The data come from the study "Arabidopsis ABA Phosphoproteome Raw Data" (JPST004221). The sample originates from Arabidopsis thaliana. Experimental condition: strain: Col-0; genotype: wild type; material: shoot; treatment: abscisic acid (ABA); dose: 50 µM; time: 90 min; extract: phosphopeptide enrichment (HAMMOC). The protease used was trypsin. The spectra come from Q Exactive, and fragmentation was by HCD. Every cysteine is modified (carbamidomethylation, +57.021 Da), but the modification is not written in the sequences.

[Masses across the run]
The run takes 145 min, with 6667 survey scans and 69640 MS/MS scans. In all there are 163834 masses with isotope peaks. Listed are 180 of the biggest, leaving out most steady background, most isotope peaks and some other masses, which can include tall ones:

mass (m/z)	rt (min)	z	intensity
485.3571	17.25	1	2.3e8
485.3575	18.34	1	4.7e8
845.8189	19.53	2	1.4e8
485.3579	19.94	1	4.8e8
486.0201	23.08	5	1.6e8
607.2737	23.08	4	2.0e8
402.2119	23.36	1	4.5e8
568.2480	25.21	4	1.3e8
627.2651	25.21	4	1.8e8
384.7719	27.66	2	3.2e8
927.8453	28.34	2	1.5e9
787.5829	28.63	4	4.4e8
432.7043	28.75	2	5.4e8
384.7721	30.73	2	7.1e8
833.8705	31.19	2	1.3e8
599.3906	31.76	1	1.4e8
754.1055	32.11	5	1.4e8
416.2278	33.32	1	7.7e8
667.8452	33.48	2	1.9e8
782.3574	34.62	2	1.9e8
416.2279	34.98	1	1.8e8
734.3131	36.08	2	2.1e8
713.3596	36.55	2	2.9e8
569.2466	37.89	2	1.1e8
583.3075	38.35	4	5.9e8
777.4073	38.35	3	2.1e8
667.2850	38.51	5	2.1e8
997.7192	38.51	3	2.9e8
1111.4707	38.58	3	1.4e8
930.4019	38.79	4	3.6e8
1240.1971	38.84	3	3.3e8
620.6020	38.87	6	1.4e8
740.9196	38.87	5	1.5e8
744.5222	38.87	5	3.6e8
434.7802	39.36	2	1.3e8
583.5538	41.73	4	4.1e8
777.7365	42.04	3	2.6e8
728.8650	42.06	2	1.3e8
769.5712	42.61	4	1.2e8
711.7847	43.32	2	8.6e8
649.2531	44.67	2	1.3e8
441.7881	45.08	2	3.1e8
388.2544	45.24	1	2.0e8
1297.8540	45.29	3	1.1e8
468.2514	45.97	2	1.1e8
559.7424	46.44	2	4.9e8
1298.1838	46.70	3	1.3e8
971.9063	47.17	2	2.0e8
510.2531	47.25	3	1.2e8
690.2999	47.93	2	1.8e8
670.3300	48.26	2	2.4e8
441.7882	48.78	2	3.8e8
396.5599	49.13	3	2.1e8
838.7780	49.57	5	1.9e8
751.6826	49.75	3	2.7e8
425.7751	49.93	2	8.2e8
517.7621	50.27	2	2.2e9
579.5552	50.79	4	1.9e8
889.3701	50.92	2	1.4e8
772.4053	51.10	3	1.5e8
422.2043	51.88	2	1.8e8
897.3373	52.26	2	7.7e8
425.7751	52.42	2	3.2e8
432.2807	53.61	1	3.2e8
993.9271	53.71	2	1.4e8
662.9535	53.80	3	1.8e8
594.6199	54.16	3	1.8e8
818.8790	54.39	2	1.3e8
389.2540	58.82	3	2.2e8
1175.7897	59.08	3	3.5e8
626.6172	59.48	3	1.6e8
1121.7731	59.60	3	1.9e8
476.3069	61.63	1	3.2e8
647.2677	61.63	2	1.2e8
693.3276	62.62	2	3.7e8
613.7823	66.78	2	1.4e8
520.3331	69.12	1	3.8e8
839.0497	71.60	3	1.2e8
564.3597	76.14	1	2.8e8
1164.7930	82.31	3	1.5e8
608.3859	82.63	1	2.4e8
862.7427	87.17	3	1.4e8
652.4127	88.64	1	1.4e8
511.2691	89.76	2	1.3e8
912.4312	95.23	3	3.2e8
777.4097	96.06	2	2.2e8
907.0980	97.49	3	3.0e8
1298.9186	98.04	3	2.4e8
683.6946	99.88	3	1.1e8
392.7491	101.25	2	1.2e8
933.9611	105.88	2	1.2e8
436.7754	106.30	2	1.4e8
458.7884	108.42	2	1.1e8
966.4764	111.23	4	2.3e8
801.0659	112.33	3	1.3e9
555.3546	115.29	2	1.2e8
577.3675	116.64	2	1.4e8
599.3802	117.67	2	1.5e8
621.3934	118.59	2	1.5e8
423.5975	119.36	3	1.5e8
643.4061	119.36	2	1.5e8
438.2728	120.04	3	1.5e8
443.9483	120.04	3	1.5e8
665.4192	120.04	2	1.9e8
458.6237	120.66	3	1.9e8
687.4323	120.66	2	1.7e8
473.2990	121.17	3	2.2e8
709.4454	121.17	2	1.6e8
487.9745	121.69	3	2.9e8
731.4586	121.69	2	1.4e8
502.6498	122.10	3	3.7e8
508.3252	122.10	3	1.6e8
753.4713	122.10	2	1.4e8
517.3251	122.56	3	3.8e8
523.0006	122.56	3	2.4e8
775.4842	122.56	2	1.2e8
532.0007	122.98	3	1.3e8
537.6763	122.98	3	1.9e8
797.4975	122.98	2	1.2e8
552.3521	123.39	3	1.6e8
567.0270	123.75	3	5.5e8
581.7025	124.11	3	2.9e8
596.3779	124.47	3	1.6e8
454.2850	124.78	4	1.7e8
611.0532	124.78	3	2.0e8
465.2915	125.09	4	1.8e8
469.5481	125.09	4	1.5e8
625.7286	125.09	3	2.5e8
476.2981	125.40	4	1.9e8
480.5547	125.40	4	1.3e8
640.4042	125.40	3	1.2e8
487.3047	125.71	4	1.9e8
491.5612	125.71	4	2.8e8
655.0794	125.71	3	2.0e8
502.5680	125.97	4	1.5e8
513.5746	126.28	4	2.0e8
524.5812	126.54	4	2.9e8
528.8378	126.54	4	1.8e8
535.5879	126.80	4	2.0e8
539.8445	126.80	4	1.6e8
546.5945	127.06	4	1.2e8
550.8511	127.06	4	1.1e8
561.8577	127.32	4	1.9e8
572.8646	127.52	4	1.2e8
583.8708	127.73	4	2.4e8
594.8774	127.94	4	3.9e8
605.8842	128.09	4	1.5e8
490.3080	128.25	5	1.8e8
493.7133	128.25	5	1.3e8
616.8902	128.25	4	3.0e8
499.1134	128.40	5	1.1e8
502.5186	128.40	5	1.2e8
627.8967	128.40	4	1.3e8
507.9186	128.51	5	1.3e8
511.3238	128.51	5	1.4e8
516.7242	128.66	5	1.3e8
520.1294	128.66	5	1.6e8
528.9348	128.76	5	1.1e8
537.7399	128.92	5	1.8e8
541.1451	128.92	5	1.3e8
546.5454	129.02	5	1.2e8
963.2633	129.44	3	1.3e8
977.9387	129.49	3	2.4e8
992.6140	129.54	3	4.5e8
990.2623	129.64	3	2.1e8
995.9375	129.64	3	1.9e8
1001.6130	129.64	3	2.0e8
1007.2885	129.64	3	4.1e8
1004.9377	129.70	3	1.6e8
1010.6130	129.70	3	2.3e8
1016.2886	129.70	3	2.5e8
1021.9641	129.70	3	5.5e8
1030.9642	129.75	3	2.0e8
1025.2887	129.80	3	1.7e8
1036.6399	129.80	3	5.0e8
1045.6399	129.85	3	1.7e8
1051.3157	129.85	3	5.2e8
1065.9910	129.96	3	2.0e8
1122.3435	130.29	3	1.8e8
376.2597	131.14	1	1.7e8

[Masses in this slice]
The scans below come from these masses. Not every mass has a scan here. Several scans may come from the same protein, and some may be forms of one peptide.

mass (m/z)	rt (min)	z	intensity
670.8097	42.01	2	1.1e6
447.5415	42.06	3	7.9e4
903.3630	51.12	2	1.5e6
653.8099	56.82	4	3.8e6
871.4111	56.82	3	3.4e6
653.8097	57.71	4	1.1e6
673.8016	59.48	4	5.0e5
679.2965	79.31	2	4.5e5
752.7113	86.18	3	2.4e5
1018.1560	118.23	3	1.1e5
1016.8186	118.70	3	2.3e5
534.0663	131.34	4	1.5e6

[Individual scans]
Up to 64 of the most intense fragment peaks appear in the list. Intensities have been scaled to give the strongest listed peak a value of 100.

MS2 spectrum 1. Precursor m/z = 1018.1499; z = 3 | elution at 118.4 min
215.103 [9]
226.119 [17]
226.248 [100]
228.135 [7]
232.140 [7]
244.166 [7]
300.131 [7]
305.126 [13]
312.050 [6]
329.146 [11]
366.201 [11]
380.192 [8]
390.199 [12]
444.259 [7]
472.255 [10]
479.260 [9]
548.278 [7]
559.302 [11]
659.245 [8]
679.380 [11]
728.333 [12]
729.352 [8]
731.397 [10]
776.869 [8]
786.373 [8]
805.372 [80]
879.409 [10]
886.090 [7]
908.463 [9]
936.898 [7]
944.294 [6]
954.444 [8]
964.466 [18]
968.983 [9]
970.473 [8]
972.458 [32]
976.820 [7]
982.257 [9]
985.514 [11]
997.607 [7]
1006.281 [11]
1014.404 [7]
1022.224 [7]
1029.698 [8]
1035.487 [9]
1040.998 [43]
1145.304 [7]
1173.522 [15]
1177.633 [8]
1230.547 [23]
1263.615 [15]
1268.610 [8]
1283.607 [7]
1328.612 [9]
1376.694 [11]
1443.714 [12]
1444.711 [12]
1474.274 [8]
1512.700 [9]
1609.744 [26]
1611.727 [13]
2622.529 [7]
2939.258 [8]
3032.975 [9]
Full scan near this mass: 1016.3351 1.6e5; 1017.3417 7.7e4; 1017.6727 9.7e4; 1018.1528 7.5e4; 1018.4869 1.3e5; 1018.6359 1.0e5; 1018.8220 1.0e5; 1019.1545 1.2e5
Rank 1: DVNW(kyn)PLGWPIGGFPGPQGPYYCSIGADK
Confidence: speculative
From: Glutamine synthetase cytosolic isozyme 1-2 (GLN1-2, Q8LCE1), if the peptide is right
Fragment matches:
* 390.20 = y4
* 1173.52 = y10
* 1230.55 = y11
* 728.33 = y13++
* 1512.70 = y14
* 1609.74 = y15
* 805.37 = y15++
* 1041.00 = y20++
* 215.10 = b2
* 329.15 = b3
* 729.35 = b6
* 786.37 = b7
* 972.46 = b8
* 1443.71 = b13
* 954.44 = b8-H2O
* 228.14 = internal IGG
* 380.19 = internal PGPQ
* 472.26 = internal PIGGF
* 1444.71 = b13 isotope

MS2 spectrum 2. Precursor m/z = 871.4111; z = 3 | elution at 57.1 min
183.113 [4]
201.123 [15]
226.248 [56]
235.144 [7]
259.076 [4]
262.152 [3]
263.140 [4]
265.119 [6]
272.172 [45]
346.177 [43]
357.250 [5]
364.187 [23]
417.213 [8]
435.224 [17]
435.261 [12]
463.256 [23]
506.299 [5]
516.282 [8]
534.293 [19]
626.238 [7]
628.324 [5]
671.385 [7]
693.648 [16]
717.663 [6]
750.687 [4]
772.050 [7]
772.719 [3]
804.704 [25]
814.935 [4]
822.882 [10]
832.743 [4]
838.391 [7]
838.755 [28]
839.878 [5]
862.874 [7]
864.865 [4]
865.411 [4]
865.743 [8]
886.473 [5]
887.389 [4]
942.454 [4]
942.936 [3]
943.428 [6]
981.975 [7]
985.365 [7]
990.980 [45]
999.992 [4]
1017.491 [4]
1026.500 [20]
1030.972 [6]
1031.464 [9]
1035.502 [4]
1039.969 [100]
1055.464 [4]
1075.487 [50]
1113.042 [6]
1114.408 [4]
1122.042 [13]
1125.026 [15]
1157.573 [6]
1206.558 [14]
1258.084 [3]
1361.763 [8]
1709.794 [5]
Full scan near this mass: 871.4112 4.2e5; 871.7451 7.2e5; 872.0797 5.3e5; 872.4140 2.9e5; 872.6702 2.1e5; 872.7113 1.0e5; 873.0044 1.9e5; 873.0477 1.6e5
Rank 1: VTYVAPPRPPSPVHEGSEEGSS(ph)PR
Confidence: good
From: Vesicle-associated protein 1-1 (PVA11, Q8VZ95)
Fragment matches:
* 272.17 = y2
* 985.37 = y9
* 1114.41 = y10
* 626.24 = y11++
* 864.87 = y16++
* 1039.97 = y19++
* 1075.49 = y20++
* 1125.03 = y21++
* 1206.56 = y22++
* 804.70 = y22+++
* 838.39 = y23+++
* 201.12 = b2
* 364.19 = b3
* 463.26 = b4
* 534.29 = b5
* 1361.76 = b13
* 887.39 = y9-H3PO4
* 990.98 = y19-H3PO4++
* 1030.97 = y19-H2O++
* 1031.46 = y19-NH3++
* 1026.50 = y20-H3PO4++
* 1157.57 = y22-H3PO4++
* 183.11 = b2-H2O
* 346.18 = b3-H2O
* 516.28 = b5-H2O
* 1035.50 = b20-NH3++
* 1122.04 = b22-H3PO4++
* 435.26 = a4
* 506.30 = a5
* 838.76 = prec-H3PO4+++
* 865.41 = prec-H2O+++
* 865.74 = prec-NH3+++
* 235.14 = internal YV-CO
* 263.14 = internal YV
* 265.12 = internal TY
* 435.22 = internal TYVA

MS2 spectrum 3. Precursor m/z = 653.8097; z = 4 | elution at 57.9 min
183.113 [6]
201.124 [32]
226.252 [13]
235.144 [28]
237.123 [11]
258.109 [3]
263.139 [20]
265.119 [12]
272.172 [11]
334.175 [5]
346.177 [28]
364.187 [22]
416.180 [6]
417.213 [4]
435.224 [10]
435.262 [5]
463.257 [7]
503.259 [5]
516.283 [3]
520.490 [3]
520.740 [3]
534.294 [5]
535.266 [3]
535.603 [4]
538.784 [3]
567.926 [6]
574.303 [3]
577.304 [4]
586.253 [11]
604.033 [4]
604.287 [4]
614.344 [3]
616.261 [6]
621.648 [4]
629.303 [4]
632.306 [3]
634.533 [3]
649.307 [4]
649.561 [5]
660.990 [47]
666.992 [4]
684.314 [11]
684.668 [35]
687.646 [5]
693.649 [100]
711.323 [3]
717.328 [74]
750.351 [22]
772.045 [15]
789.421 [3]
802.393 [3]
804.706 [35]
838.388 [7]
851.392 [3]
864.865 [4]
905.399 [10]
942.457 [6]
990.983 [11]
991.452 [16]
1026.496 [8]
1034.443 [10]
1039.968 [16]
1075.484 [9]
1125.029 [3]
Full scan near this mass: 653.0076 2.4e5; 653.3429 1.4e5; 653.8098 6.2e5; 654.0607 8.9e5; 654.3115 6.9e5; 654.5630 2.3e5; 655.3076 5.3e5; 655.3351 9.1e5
The same neutral mass as scan 2, in a different charge state. A modification may sit on another residue here, which would move the fragments between the two sites. Shared peaks include scan 2's b5, y2, y16++, y19++, y20++, y21++, y22+++ and y23+++.
Rank 1: VTYVAPPRPPS(ph)PVHEGSEEGSSPR
Confidence: firm
From: Vesicle-associated protein 1-1 (PVA11, Q8VZ95)
Fragment matches:
* 272.17 = y2
* 503.26 = y5
* 632.31 = y6
* 905.40 = y9
* 1034.44 = y10
* 586.25 = y11++
* 684.31 = y13++
* 864.87 = y16++
* 991.45 = y18++
* 1039.97 = y19++
* 693.65 = y19+++
* 1075.48 = y20++
* 717.33 = y20+++
* 1125.03 = y21++
* 750.35 = y21+++
* 804.71 = y22+++
* 838.39 = y23+++
* 201.12 = b2
* 364.19 = b3
* 463.26 = b4
* 534.29 = b5
* 416.18 = y8-NH3++
* 942.46 = y18-H3PO4++
* 1026.50 = y20-H3PO4++
* 183.11 = b2-H2O
* 346.18 = b3-H2O
* 516.28 = b5-H2O
* 435.26 = a4
* 649.31 = prec-H2O++++
* 649.56 = prec-NH3++++
* 235.14 = internal YV-CO
* 237.12 = internal TY-CO
* 263.14 = internal YV
* 265.12 = internal TY
* 334.18 = internal YVA
* 435.22 = internal TYVA

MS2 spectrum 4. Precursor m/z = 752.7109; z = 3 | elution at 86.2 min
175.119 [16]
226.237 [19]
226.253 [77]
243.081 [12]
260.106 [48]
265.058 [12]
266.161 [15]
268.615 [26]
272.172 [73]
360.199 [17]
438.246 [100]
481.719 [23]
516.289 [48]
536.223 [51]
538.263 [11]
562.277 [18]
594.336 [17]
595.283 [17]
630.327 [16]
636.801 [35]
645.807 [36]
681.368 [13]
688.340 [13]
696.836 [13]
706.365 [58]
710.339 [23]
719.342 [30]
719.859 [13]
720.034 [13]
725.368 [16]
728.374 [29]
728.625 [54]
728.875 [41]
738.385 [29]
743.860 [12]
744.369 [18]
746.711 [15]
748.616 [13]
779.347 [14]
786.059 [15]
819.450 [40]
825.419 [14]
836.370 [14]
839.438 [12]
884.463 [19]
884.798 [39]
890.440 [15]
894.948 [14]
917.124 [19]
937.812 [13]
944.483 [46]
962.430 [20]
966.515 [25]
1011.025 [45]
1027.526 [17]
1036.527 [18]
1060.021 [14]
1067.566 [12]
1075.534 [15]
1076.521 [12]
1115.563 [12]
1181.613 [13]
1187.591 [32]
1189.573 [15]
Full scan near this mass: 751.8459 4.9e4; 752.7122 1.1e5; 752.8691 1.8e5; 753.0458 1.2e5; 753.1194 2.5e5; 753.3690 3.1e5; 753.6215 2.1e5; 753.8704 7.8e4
Rank 1: LTGHHETADINTFLW(kyn)GVANR
Confidence: tentative
From: Glutamine synthetase cytosolic isozyme 1-2 (GLN1-2, Q8LCE1) (or a close relative), if the peptide is right
Fragment matches:
* 175.12 = y1
* 360.20 = y3
* 516.29 = y5
* 706.37 = y6
* 819.45 = y7
* 966.52 = y8
* 1067.57 = y9
* 1181.61 = y10
* 962.43 = b9
* 481.72 = b9++
* 538.26 = b10++
* 1189.57 = b11
* 595.28 = b11++
* 645.81 = b12++
* 719.34 = b13++
* 636.80 = b12-H2O++
* 710.34 = b13-H2O++
* 746.71 = prec-H2O+++

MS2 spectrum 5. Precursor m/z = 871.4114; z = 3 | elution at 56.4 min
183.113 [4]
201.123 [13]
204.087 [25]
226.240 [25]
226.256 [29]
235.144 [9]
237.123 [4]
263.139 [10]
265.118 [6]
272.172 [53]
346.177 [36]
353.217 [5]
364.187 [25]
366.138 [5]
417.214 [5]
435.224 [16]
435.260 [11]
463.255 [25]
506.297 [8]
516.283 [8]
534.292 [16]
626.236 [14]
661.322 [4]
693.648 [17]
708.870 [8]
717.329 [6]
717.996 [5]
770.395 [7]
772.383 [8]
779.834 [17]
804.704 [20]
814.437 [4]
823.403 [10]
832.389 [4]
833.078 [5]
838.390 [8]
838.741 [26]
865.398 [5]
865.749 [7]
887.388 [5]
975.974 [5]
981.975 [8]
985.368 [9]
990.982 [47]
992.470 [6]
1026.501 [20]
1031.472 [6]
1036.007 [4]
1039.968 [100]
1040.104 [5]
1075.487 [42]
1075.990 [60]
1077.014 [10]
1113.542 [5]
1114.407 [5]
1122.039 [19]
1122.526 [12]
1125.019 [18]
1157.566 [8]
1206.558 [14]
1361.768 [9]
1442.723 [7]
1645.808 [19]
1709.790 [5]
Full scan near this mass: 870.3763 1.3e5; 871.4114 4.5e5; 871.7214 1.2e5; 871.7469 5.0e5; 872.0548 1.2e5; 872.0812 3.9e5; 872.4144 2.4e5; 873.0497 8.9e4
The same precursor as scan 2. Shared peaks include scan 2's y10, y11++, y19++, y20++, y21++, y22++, y22+++ and y23+++.
Rank 1: VTYVAPPRPPSPVHEGSEEGSS(ph)PR
Confidence: good
Next best: VTYVAPPRPPSPVHEGSEEGS(ph)SPR (speculative)
From: Vesicle-associated protein 1-1 (PVA11, Q8VZ95)
Fragment matches for the first candidate:
* 272.17 = y2
* 985.37 = y9
* 1114.41 = y10
* 626.24 = y11++
* 1039.97 = y19++
* 1075.49 = y20++
* 1125.02 = y21++
* 1206.56 = y22++
* 804.70 = y22+++
* 838.39 = y23+++
* 201.12 = b2
* 364.19 = b3
* 463.26 = b4
* 534.29 = b5
* 1361.77 = b13
* 814.44 = b15++
* 887.39 = y9-H3PO4
* 990.98 = y19-H3PO4++
* 1026.50 = y20-H3PO4++
* 1157.57 = y22-H3PO4++
* 183.11 = b2-H2O
* 346.18 = b3-H2O
* 516.28 = b5-H2O
* 1122.04 = b22-H3PO4++
* 435.26 = a4
* 506.30 = a5
* 235.14 = internal YV-CO
* 237.12 = internal TY-CO
* 263.14 = internal YV
* 265.12 = internal TY
* 435.22 = internal TYVA
* 1075.99 = y20++ isotope

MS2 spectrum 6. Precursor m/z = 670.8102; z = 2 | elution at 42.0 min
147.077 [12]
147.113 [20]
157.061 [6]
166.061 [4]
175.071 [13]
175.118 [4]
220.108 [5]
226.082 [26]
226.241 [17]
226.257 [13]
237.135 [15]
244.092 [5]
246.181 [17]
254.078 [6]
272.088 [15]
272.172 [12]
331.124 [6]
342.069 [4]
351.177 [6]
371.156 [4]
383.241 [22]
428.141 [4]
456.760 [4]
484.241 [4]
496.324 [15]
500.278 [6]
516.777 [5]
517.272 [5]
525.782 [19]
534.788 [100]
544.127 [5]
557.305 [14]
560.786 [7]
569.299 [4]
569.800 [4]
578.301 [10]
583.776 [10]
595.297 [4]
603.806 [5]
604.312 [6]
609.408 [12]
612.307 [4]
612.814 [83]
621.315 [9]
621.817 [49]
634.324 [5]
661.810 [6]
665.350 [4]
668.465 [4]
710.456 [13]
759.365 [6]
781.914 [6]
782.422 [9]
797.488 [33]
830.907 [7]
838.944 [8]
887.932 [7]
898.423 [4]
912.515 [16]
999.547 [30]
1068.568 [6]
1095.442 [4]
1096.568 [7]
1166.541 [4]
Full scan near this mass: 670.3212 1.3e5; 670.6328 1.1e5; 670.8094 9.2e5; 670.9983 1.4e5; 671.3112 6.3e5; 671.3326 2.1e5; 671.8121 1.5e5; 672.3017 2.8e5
Rank 1: SSS(ph)SDSTLLHVK
Confidence: firm
From: Senescence-associated carboxylesterase 101 (SAG101, Q4F883)
Fragment matches:
* 147.11 = y1
* 246.18 = y2
* 383.24 = y3
* 496.32 = y4
* 609.41 = y5
* 710.46 = y6
* 797.49 = y7
* 912.52 = y8
* 456.76 = y8++
* 999.55 = y9
* 500.28 = y9++
* 1166.54 = y10
* 583.78 = y10++
* 175.07 = b2
* 342.07 = b3
* 544.13 = b5
* 1095.44 = b10
* 1068.57 = y10-H3PO4
* 534.79 = y10-H3PO4++
* 578.30 = y11-H3PO4++
* 157.06 = b2-H2O
* 244.09 = b3-H3PO4
* 331.12 = b4-H3PO4
* 147.08 = a2
* 621.82 = prec-H3PO4++
* 661.81 = prec-H2O++
* 237.14 = internal HV

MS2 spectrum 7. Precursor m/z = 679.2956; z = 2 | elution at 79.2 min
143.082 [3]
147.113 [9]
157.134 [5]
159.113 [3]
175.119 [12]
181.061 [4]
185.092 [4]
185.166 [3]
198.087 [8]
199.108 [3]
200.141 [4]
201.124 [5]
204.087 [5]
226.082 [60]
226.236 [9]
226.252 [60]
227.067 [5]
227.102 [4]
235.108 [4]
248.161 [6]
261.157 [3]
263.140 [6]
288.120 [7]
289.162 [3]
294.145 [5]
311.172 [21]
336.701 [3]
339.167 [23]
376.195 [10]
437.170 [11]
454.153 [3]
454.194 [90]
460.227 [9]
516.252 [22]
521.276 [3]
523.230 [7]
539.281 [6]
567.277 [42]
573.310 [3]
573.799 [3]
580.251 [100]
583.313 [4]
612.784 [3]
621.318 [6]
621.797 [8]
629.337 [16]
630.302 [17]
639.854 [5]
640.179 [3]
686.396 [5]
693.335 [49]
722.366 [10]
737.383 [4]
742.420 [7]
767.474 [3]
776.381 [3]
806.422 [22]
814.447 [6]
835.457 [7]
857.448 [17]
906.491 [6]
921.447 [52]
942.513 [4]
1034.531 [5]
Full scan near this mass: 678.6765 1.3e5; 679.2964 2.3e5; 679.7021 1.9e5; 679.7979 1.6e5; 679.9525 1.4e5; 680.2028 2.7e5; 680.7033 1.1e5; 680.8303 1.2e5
Rank 1: (ac)-S(ph)NIDLIGM(ox)SNR
Confidence: firm
From: Vesicle-associated protein 1-1 (PVA11, Q8VZ95)
Fragment matches:
* 175.12 = y1
* 289.16 = y2
* 376.20 = y3
* 523.23 = y4
* 580.25 = y5
* 693.34 = y6
* 806.42 = y7
* 921.45 = y8
* 1034.53 = y9
* 516.25 = y5-CH4SO
* 629.34 = y6-CH4SO
* 742.42 = y7-CH4SO
* 857.45 = y8-CH4SO
* 226.08 = b2-H3PO4
* 339.17 = b3-H3PO4
* 454.19 = b4-H3PO4
* 567.28 = b5-H3PO4
* 737.38 = b7-H3PO4
* 630.30 = prec-H3PO4++

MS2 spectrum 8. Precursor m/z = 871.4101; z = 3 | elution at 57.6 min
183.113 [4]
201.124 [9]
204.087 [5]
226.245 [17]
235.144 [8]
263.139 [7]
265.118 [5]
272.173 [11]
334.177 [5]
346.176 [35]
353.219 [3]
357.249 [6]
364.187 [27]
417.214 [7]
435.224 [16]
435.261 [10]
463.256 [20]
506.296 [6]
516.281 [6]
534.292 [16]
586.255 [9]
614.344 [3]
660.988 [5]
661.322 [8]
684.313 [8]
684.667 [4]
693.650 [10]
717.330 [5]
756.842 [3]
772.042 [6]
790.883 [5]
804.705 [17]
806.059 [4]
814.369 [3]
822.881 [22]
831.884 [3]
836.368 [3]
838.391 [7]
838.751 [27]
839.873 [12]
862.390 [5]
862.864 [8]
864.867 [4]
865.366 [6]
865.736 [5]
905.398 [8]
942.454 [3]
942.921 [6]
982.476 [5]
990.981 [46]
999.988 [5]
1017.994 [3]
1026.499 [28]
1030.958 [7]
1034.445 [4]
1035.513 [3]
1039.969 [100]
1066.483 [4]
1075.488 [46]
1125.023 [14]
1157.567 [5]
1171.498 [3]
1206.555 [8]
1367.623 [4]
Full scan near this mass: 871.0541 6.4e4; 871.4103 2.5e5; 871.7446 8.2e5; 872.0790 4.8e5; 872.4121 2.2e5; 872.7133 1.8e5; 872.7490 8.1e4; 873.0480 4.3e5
The same neutral mass as scan 3, at another charge and at about the same time. Recurring here: that scan's y11++, y13++, y16++, y19++, y20++, y21++, y22+++ and y23+++.
Rank 1: VTYVAPPRPPS(ph)PVHEGSEEGSSPR
Confidence: firm
From: Vesicle-associated protein 1-1 (PVA11, Q8VZ95)
Fragment matches:
* 272.17 = y2
* 905.40 = y9
* 1034.45 = y10
* 1171.50 = y11
* 586.26 = y11++
* 1367.62 = y13
* 684.31 = y13++
* 864.87 = y16++
* 942.92 = y17++
* 1039.97 = y19++
* 1075.49 = y20++
* 1125.02 = y21++
* 1206.56 = y22++
* 804.71 = y22+++
* 838.39 = y23+++
* 201.12 = b2
* 364.19 = b3
* 463.26 = b4
* 534.29 = b5
* 942.45 = y18-H3PO4++
* 1030.96 = y19-H2O++
* 1026.50 = y20-H3PO4++
* 1066.48 = y20-H2O++
* 1157.57 = y22-H3PO4++
* 183.11 = b2-H2O
* 346.18 = b3-H2O
* 516.28 = b5-H2O
* 435.26 = a4
* 506.30 = a5
* 838.75 = prec-H3PO4+++
* 865.74 = prec-NH3+++
* 235.14 = internal YV-CO
* 263.14 = internal YV
* 265.12 = internal TY
* 334.18 = internal YVA
* 435.22 = internal TYVA
* 865.37 = y16++ isotope

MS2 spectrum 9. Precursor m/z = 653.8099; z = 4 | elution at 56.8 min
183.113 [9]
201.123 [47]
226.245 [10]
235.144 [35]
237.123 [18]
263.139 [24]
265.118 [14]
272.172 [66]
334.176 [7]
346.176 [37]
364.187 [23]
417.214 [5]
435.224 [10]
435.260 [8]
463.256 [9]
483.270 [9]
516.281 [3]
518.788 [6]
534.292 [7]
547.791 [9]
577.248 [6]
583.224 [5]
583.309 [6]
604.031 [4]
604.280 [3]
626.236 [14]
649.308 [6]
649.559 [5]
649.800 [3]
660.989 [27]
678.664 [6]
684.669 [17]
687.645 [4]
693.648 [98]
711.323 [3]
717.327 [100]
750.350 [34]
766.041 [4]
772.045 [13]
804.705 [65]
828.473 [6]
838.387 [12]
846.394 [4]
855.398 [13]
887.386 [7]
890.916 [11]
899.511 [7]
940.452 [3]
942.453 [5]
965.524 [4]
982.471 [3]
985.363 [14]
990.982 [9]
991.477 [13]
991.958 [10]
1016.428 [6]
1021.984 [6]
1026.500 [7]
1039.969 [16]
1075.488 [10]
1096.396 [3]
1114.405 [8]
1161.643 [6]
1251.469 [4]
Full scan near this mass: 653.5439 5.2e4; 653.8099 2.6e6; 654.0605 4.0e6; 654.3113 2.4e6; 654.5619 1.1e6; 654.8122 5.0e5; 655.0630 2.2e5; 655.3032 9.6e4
The same precursor as scan 3. A modification may sit on another residue here, which would move the fragments between the two sites. Recurring here: that scan's y2, y19++, y19+++, y20++, y20+++, y21+++, y22+++ and y23+++.
Rank 1: VTYVAPPRPPSPVHEGSEEGSS(ph)PR
Confidence: fair
Next best: VTYVAPPRPPSPVHEGSEEGS(ph)SPR (speculative)
From: Vesicle-associated protein 1-1 (PVA11, Q8VZ95)
Fragment matches for the first candidate:
* 272.17 = y2
* 583.22 = y5
* 985.36 = y9
* 1114.41 = y10
* 1251.47 = y11
* 626.24 = y11++
* 1039.97 = y19++
* 693.65 = y19+++
* 1075.49 = y20++
* 717.33 = y20+++
* 750.35 = y21+++
* 804.71 = y22+++
* 838.39 = y23+++
* 201.12 = b2
* 364.19 = b3
* 463.26 = b4
* 534.29 = b5
* 887.39 = y9-H3PO4
* 1016.43 = y10-H3PO4
* 1096.40 = y10-H2O
* 577.25 = y11-H3PO4++
* 990.98 = y19-H3PO4++
* 1026.50 = y20-H3PO4++
* 183.11 = b2-H2O
* 346.18 = b3-H2O
* 516.28 = b5-H2O
* 435.26 = a4
* 649.31 = prec-H2O++++
* 649.56 = prec-NH3++++
* 235.14 = internal YV-CO
* 237.12 = internal TY-CO
* 263.14 = internal YV
* 265.12 = internal TY
* 334.18 = internal YVA
* 435.22 = internal TYVA
* 991.48 = y19-H3PO4++ isotope

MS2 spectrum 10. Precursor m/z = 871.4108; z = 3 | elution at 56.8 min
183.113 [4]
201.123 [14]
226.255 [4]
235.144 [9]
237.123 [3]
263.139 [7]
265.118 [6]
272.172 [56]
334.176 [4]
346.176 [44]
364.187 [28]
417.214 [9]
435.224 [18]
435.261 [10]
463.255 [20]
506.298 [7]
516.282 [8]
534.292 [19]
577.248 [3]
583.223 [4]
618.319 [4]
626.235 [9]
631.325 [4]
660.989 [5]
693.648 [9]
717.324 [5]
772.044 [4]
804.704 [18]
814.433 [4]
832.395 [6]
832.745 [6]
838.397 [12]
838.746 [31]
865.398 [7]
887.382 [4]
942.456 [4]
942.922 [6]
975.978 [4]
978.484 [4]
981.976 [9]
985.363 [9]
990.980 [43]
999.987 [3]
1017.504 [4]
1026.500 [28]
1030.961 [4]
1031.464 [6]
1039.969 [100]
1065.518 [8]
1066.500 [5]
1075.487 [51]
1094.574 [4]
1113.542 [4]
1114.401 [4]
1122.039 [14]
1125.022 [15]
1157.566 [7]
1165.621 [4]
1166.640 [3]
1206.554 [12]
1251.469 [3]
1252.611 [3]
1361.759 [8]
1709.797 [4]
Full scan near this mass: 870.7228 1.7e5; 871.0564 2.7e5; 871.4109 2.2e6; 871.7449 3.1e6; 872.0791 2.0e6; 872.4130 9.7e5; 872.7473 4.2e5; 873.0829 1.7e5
Same neutral mass as scan 3, at another charge. A modification may sit on another residue here, which would move the fragments between the two sites. The peaks in common include scan 3's b3, b4, b5, y2, y19++, y20++, y21++ and y22+++.
Rank 1: VTYVAPPRPPSPVHEGSEEGSS(ph)PR
Confidence: good
From: Vesicle-associated protein 1-1 (PVA11, Q8VZ95)
Fragment matches:
* 272.17 = y2
* 583.22 = y5
* 985.36 = y9
* 1114.40 = y10
* 1251.47 = y11
* 626.24 = y11++
* 942.92 = y17++
* 1039.97 = y19++
* 1075.49 = y20++
* 1125.02 = y21++
* 1206.55 = y22++
* 804.70 = y22+++
* 201.12 = b2
* 364.19 = b3
* 463.26 = b4
* 534.29 = b5
* 1361.76 = b13
* 814.43 = b15++
* 887.38 = y9-H3PO4
* 577.25 = y11-H3PO4++
* 990.98 = y19-H3PO4++
* 1030.96 = y19-H2O++
* 1031.46 = y19-NH3++
* 1026.50 = y20-H3PO4++
* 1157.57 = y22-H3PO4++
* 183.11 = b2-H2O
* 346.18 = b3-H2O
* 516.28 = b5-H2O
* 1122.04 = b22-H3PO4++
* 435.26 = a4
* 506.30 = a5
* 838.75 = prec-H3PO4+++
* 865.40 = prec-H2O+++
* 235.14 = internal YV-CO
* 237.12 = internal TY-CO
* 263.14 = internal YV
* 265.12 = internal TY
* 334.18 = internal YVA
* 435.22 = internal TYVA

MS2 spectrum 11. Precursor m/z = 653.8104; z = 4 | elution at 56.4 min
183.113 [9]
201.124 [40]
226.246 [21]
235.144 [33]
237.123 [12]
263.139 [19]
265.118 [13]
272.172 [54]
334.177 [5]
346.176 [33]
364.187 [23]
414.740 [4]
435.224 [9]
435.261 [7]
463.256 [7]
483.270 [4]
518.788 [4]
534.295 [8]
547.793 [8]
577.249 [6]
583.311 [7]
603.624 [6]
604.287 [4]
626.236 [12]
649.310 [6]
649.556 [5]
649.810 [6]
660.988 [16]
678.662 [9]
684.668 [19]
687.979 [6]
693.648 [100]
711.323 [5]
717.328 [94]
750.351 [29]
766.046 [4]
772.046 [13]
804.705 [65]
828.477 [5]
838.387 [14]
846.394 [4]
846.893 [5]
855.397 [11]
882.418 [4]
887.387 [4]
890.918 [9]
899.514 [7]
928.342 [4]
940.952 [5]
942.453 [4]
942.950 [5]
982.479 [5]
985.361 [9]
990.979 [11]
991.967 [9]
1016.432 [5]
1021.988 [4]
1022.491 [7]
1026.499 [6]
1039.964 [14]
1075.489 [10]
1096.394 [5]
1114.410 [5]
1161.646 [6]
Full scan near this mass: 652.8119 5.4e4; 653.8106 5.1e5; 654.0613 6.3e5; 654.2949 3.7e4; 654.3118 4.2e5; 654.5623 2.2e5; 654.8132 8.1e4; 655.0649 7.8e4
Same neutral mass as scan 5, in a different charge state and at about the same time. Recurring here: scan 5's y2, y9, y10, y11++, y19++, y20++, y22+++ and y23+++.
Rank 1: VTYVAPPRPPSPVHEGSEEGSS(ph)PR
Confidence: fair
Next best: VTYVAPPRPPSPVHEGSEEGS(ph)SPR (speculative)
From: Vesicle-associated protein 1-1 (PVA11, Q8VZ95)
Fragment matches for the first candidate:
* 272.17 = y2
* 928.34 = y8
* 985.36 = y9
* 1114.41 = y10
* 626.24 = y11++
* 1039.96 = y19++
* 693.65 = y19+++
* 1075.49 = y20++
* 717.33 = y20+++
* 750.35 = y21+++
* 804.71 = y22+++
* 838.39 = y23+++
* 201.12 = b2
* 364.19 = b3
* 463.26 = b4
* 534.30 = b5
* 887.39 = y9-H3PO4
* 1016.43 = y10-H3PO4
* 1096.39 = y10-H2O
* 577.25 = y11-H3PO4++
* 990.98 = y19-H3PO4++
* 1026.50 = y20-H3PO4++
* 183.11 = b2-H2O
* 346.18 = b3-H2O
* 435.26 = a4
* 649.31 = prec-H2O++++
* 649.56 = prec-NH3++++
* 235.14 = internal YV-CO
* 237.12 = internal TY-CO
* 263.14 = internal YV
* 265.12 = internal TY
* 334.18 = internal YVA
* 435.22 = internal TYVA
* 649.81 = prec-NH3++++ isotope

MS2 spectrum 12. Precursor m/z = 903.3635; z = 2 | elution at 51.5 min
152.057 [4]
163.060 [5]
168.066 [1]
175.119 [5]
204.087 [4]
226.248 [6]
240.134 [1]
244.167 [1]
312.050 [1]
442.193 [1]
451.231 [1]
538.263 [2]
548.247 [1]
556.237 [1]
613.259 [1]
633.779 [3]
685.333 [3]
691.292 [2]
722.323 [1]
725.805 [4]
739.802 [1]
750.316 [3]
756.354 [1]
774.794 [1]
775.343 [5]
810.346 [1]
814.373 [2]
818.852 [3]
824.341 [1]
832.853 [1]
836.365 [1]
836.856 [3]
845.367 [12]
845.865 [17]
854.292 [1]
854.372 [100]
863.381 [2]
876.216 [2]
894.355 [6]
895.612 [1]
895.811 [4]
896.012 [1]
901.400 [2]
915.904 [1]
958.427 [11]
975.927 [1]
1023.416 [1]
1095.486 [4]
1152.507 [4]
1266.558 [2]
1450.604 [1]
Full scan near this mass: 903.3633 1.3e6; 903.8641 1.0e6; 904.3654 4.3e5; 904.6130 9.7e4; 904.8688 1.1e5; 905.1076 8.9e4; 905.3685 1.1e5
Rank 1: ASVS(ph)DNGHGSEFSFER
Confidence: firm
From: Vesicle-associated protein 1-1 (PVA11, Q8VZ95)
Fragment matches:
* 175.12 = y1
* 451.23 = y3
* 538.26 = y4
* 685.33 = y5
* 814.37 = y6
* 901.40 = y7
* 958.43 = y8
* 1095.49 = y9
* 548.25 = y9++
* 1152.51 = y10
* 1266.56 = y11
* 633.78 = y11++
* 691.29 = y12++
* 774.79 = y13++
* 1450.60 = y13-H3PO4
* 725.81 = y13-H3PO4++
* 775.34 = y14-H3PO4++
* 818.85 = y15-H3PO4++
* 240.13 = b3-H2O
* 442.19 = b5-H3PO4
* 556.24 = b6-H3PO4
* 613.26 = b7-H3PO4
* 750.32 = b8-H3PO4
* 1023.42 = b11-H3PO4
* 854.37 = prec-H3PO4++
* 894.36 = prec-H2O++

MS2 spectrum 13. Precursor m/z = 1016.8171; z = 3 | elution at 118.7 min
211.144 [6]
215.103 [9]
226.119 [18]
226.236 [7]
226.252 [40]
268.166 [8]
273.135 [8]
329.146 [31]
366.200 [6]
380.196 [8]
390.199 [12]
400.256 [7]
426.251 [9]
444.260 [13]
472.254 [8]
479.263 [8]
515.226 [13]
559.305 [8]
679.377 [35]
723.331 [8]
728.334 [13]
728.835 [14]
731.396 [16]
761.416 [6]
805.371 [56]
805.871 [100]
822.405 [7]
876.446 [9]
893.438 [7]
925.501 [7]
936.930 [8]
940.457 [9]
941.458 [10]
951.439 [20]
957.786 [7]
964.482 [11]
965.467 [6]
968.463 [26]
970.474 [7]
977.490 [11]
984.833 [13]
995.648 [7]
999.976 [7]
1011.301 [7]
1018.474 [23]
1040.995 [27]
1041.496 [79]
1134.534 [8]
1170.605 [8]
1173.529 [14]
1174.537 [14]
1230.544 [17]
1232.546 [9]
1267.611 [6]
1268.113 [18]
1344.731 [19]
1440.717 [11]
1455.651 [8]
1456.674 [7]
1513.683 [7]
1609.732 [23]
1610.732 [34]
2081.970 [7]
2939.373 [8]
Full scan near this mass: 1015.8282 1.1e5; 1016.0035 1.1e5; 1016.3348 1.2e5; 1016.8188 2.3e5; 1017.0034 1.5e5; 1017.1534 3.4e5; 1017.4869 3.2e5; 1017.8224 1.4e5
Rank 1: DVNWPLGWPIGGFPGPQGPYYCSIGADK
Confidence: good
From: Glutamine synthetase cytosolic isozyme 1-2 (GLN1-2, Q8LCE1)
Fragment matches:
* 390.20 = y4
* 1173.53 = y10
* 1230.54 = y11
* 1455.65 = y13
* 728.33 = y13++
* 1609.73 = y15
* 805.37 = y15++
* 1041.00 = y20++
* 1267.61 = y24++
* 215.10 = b2
* 329.15 = b3
* 515.23 = b4
* 968.46 = b8
* 951.44 = b8-NH3
* 268.17 = internal PLG
* 380.20 = internal PGPQ
* 472.25 = internal PIGGF
* 728.84 = y13++ isotope
* 805.87 = y15++ isotope
* 1174.54 = y10 isotope
* 1268.11 = y24++ isotope
* 1610.73 = y15 isotope

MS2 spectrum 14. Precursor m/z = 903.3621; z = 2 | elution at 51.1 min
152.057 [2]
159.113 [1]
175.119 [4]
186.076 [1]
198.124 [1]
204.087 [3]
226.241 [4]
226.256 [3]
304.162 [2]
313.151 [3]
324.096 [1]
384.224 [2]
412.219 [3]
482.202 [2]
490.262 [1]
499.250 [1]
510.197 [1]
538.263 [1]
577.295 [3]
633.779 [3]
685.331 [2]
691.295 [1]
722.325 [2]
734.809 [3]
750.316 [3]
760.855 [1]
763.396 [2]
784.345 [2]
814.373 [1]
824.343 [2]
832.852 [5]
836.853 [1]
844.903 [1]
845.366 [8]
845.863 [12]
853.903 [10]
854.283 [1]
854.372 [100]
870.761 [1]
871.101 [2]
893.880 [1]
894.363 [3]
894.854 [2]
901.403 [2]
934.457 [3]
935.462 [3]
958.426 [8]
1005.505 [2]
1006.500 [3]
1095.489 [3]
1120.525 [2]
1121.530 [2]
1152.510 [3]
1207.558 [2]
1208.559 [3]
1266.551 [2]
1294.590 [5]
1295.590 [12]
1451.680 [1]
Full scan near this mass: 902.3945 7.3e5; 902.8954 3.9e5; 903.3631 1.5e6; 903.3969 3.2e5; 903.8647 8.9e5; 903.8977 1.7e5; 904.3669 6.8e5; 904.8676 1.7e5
The same precursor as scan 12 and at about the same time. A modification may sit on another residue here, which would move the fragments between the two sites. Shared peaks include scan 12's y6, y7, y8, y9, y10, y11, y11++ and y12++.
Rank 1: AS(ph)VSDNGHGSEFSFER
Confidence: firm
From: Vesicle-associated protein 1-1 (PVA11, Q8VZ95)
Fragment matches:
* 175.12 = y1
* 304.16 = y2
* 538.26 = y4
* 685.33 = y5
* 814.37 = y6
* 901.40 = y7
* 958.43 = y8
* 1095.49 = y9
* 1152.51 = y10
* 1266.55 = y11
* 633.78 = y11++
* 691.30 = y12++
* 734.81 = y13++
* 784.35 = y14++
* 750.32 = b8-H3PO4
* 854.37 = prec-H3PO4++
* 894.36 = prec-H2O++
* 894.85 = prec-NH3++

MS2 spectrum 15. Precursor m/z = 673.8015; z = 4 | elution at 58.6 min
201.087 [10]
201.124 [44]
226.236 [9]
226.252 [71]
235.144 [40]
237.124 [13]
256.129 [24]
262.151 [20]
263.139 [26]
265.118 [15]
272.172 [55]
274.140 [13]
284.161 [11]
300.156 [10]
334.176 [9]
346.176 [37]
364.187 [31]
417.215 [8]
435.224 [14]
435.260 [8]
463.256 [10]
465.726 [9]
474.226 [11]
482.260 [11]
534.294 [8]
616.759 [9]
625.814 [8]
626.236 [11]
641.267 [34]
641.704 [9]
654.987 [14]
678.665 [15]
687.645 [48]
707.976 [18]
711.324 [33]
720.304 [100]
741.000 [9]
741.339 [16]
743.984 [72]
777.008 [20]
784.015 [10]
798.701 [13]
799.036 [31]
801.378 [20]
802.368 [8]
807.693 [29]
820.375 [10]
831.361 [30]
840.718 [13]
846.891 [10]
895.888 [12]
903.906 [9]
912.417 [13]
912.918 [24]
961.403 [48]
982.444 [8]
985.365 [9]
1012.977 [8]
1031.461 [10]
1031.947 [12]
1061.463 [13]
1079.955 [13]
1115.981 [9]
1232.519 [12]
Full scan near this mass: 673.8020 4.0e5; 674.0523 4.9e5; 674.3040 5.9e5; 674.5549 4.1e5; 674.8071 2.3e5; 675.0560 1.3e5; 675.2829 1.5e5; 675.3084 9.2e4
Compared with scan 5, this peptide measures about 79.96 Da heavier. The peaks in common include that scan's b2, b3, b4, b5, y2, y9 and y11++. Moved by the same mass, divided by the ion's charge: that scan's y19++ to 1079.96, y22+++ to 831.36.
Rank 1: VTYVAPPRPPS(ph)PVHEGSEEGSS(ph)PR
Confidence: fair
Next best: VTYVAPPRPPS(ph)PVHEGSEEGS(ph)SPR (speculative); VTYVAPPRPPS(ph)PVHEGS(ph)EEGSSPR (speculative)
From: Vesicle-associated protein 1-1 (PVA11, Q8VZ95)
Fragment matches for the first candidate:
* 272.17 = y2
* 985.37 = y9
* 626.24 = y11++
* 1079.96 = y19++
* 720.30 = y19+++
* 743.98 = y20+++
* 777.01 = y21+++
* 831.36 = y22+++
* 201.12 = b2
* 364.19 = b3
* 463.26 = b4
* 534.29 = b5
* 346.18 = b3-H2O
* 982.44 = b18-NH3++
* 435.26 = a4
* 334.18 = internal YVA
* 435.22 = internal TYVA

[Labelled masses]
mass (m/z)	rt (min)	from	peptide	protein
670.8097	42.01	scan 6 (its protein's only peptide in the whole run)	SSS(ph)SDSTLLHVK	SAG101 (rests on one peptide)
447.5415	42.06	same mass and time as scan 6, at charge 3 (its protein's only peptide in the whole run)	SSS(ph)SDSTLLHVK	SAG101 (rests on one peptide)
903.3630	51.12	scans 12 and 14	ASVS(ph)DNGHGSEFSFER	PVA11
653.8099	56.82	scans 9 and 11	VTYVAPPRPPSPVHEGSEEGSS(ph)PR (site uncertain)	PVA11
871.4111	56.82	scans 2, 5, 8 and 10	VTYVAPPRPPS(ph)PVHEGSEEGSSPR	PVA11
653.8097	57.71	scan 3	VTYVAPPRPPS(ph)PVHEGSEEGSSPR	PVA11
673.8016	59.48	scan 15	VTYVAPPRPPS(ph)PVHEGSEEGSS(ph)PR (site uncertain)	PVA11
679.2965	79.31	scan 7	(ac)-S(ph)NIDLIGM(ox)SNR	PVA11
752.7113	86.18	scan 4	LTGHHETADINTFLW(kyn)GVANR (only a guess)	GLN1-2 (or a close relative), if the peptide is right
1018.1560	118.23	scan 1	DVNW(kyn)PLGWPIGGFPGPQGPYYCSIGADK (only a guess)	GLN1-2, if the peptide is right
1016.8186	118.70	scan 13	DVNWPLGWPIGGFPGPQGPYYCSIGADK	GLN1-2
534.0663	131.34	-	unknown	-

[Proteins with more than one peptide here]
- Scans 2, 3, 5, 7, 8, 9, 10, 11, 12, 14 and 15: 3 peptides of Vesicle-associated protein 1-1 (PVA11, Q8VZ95). These scans cover residues 2-12 and 139-178 of its 256 residues.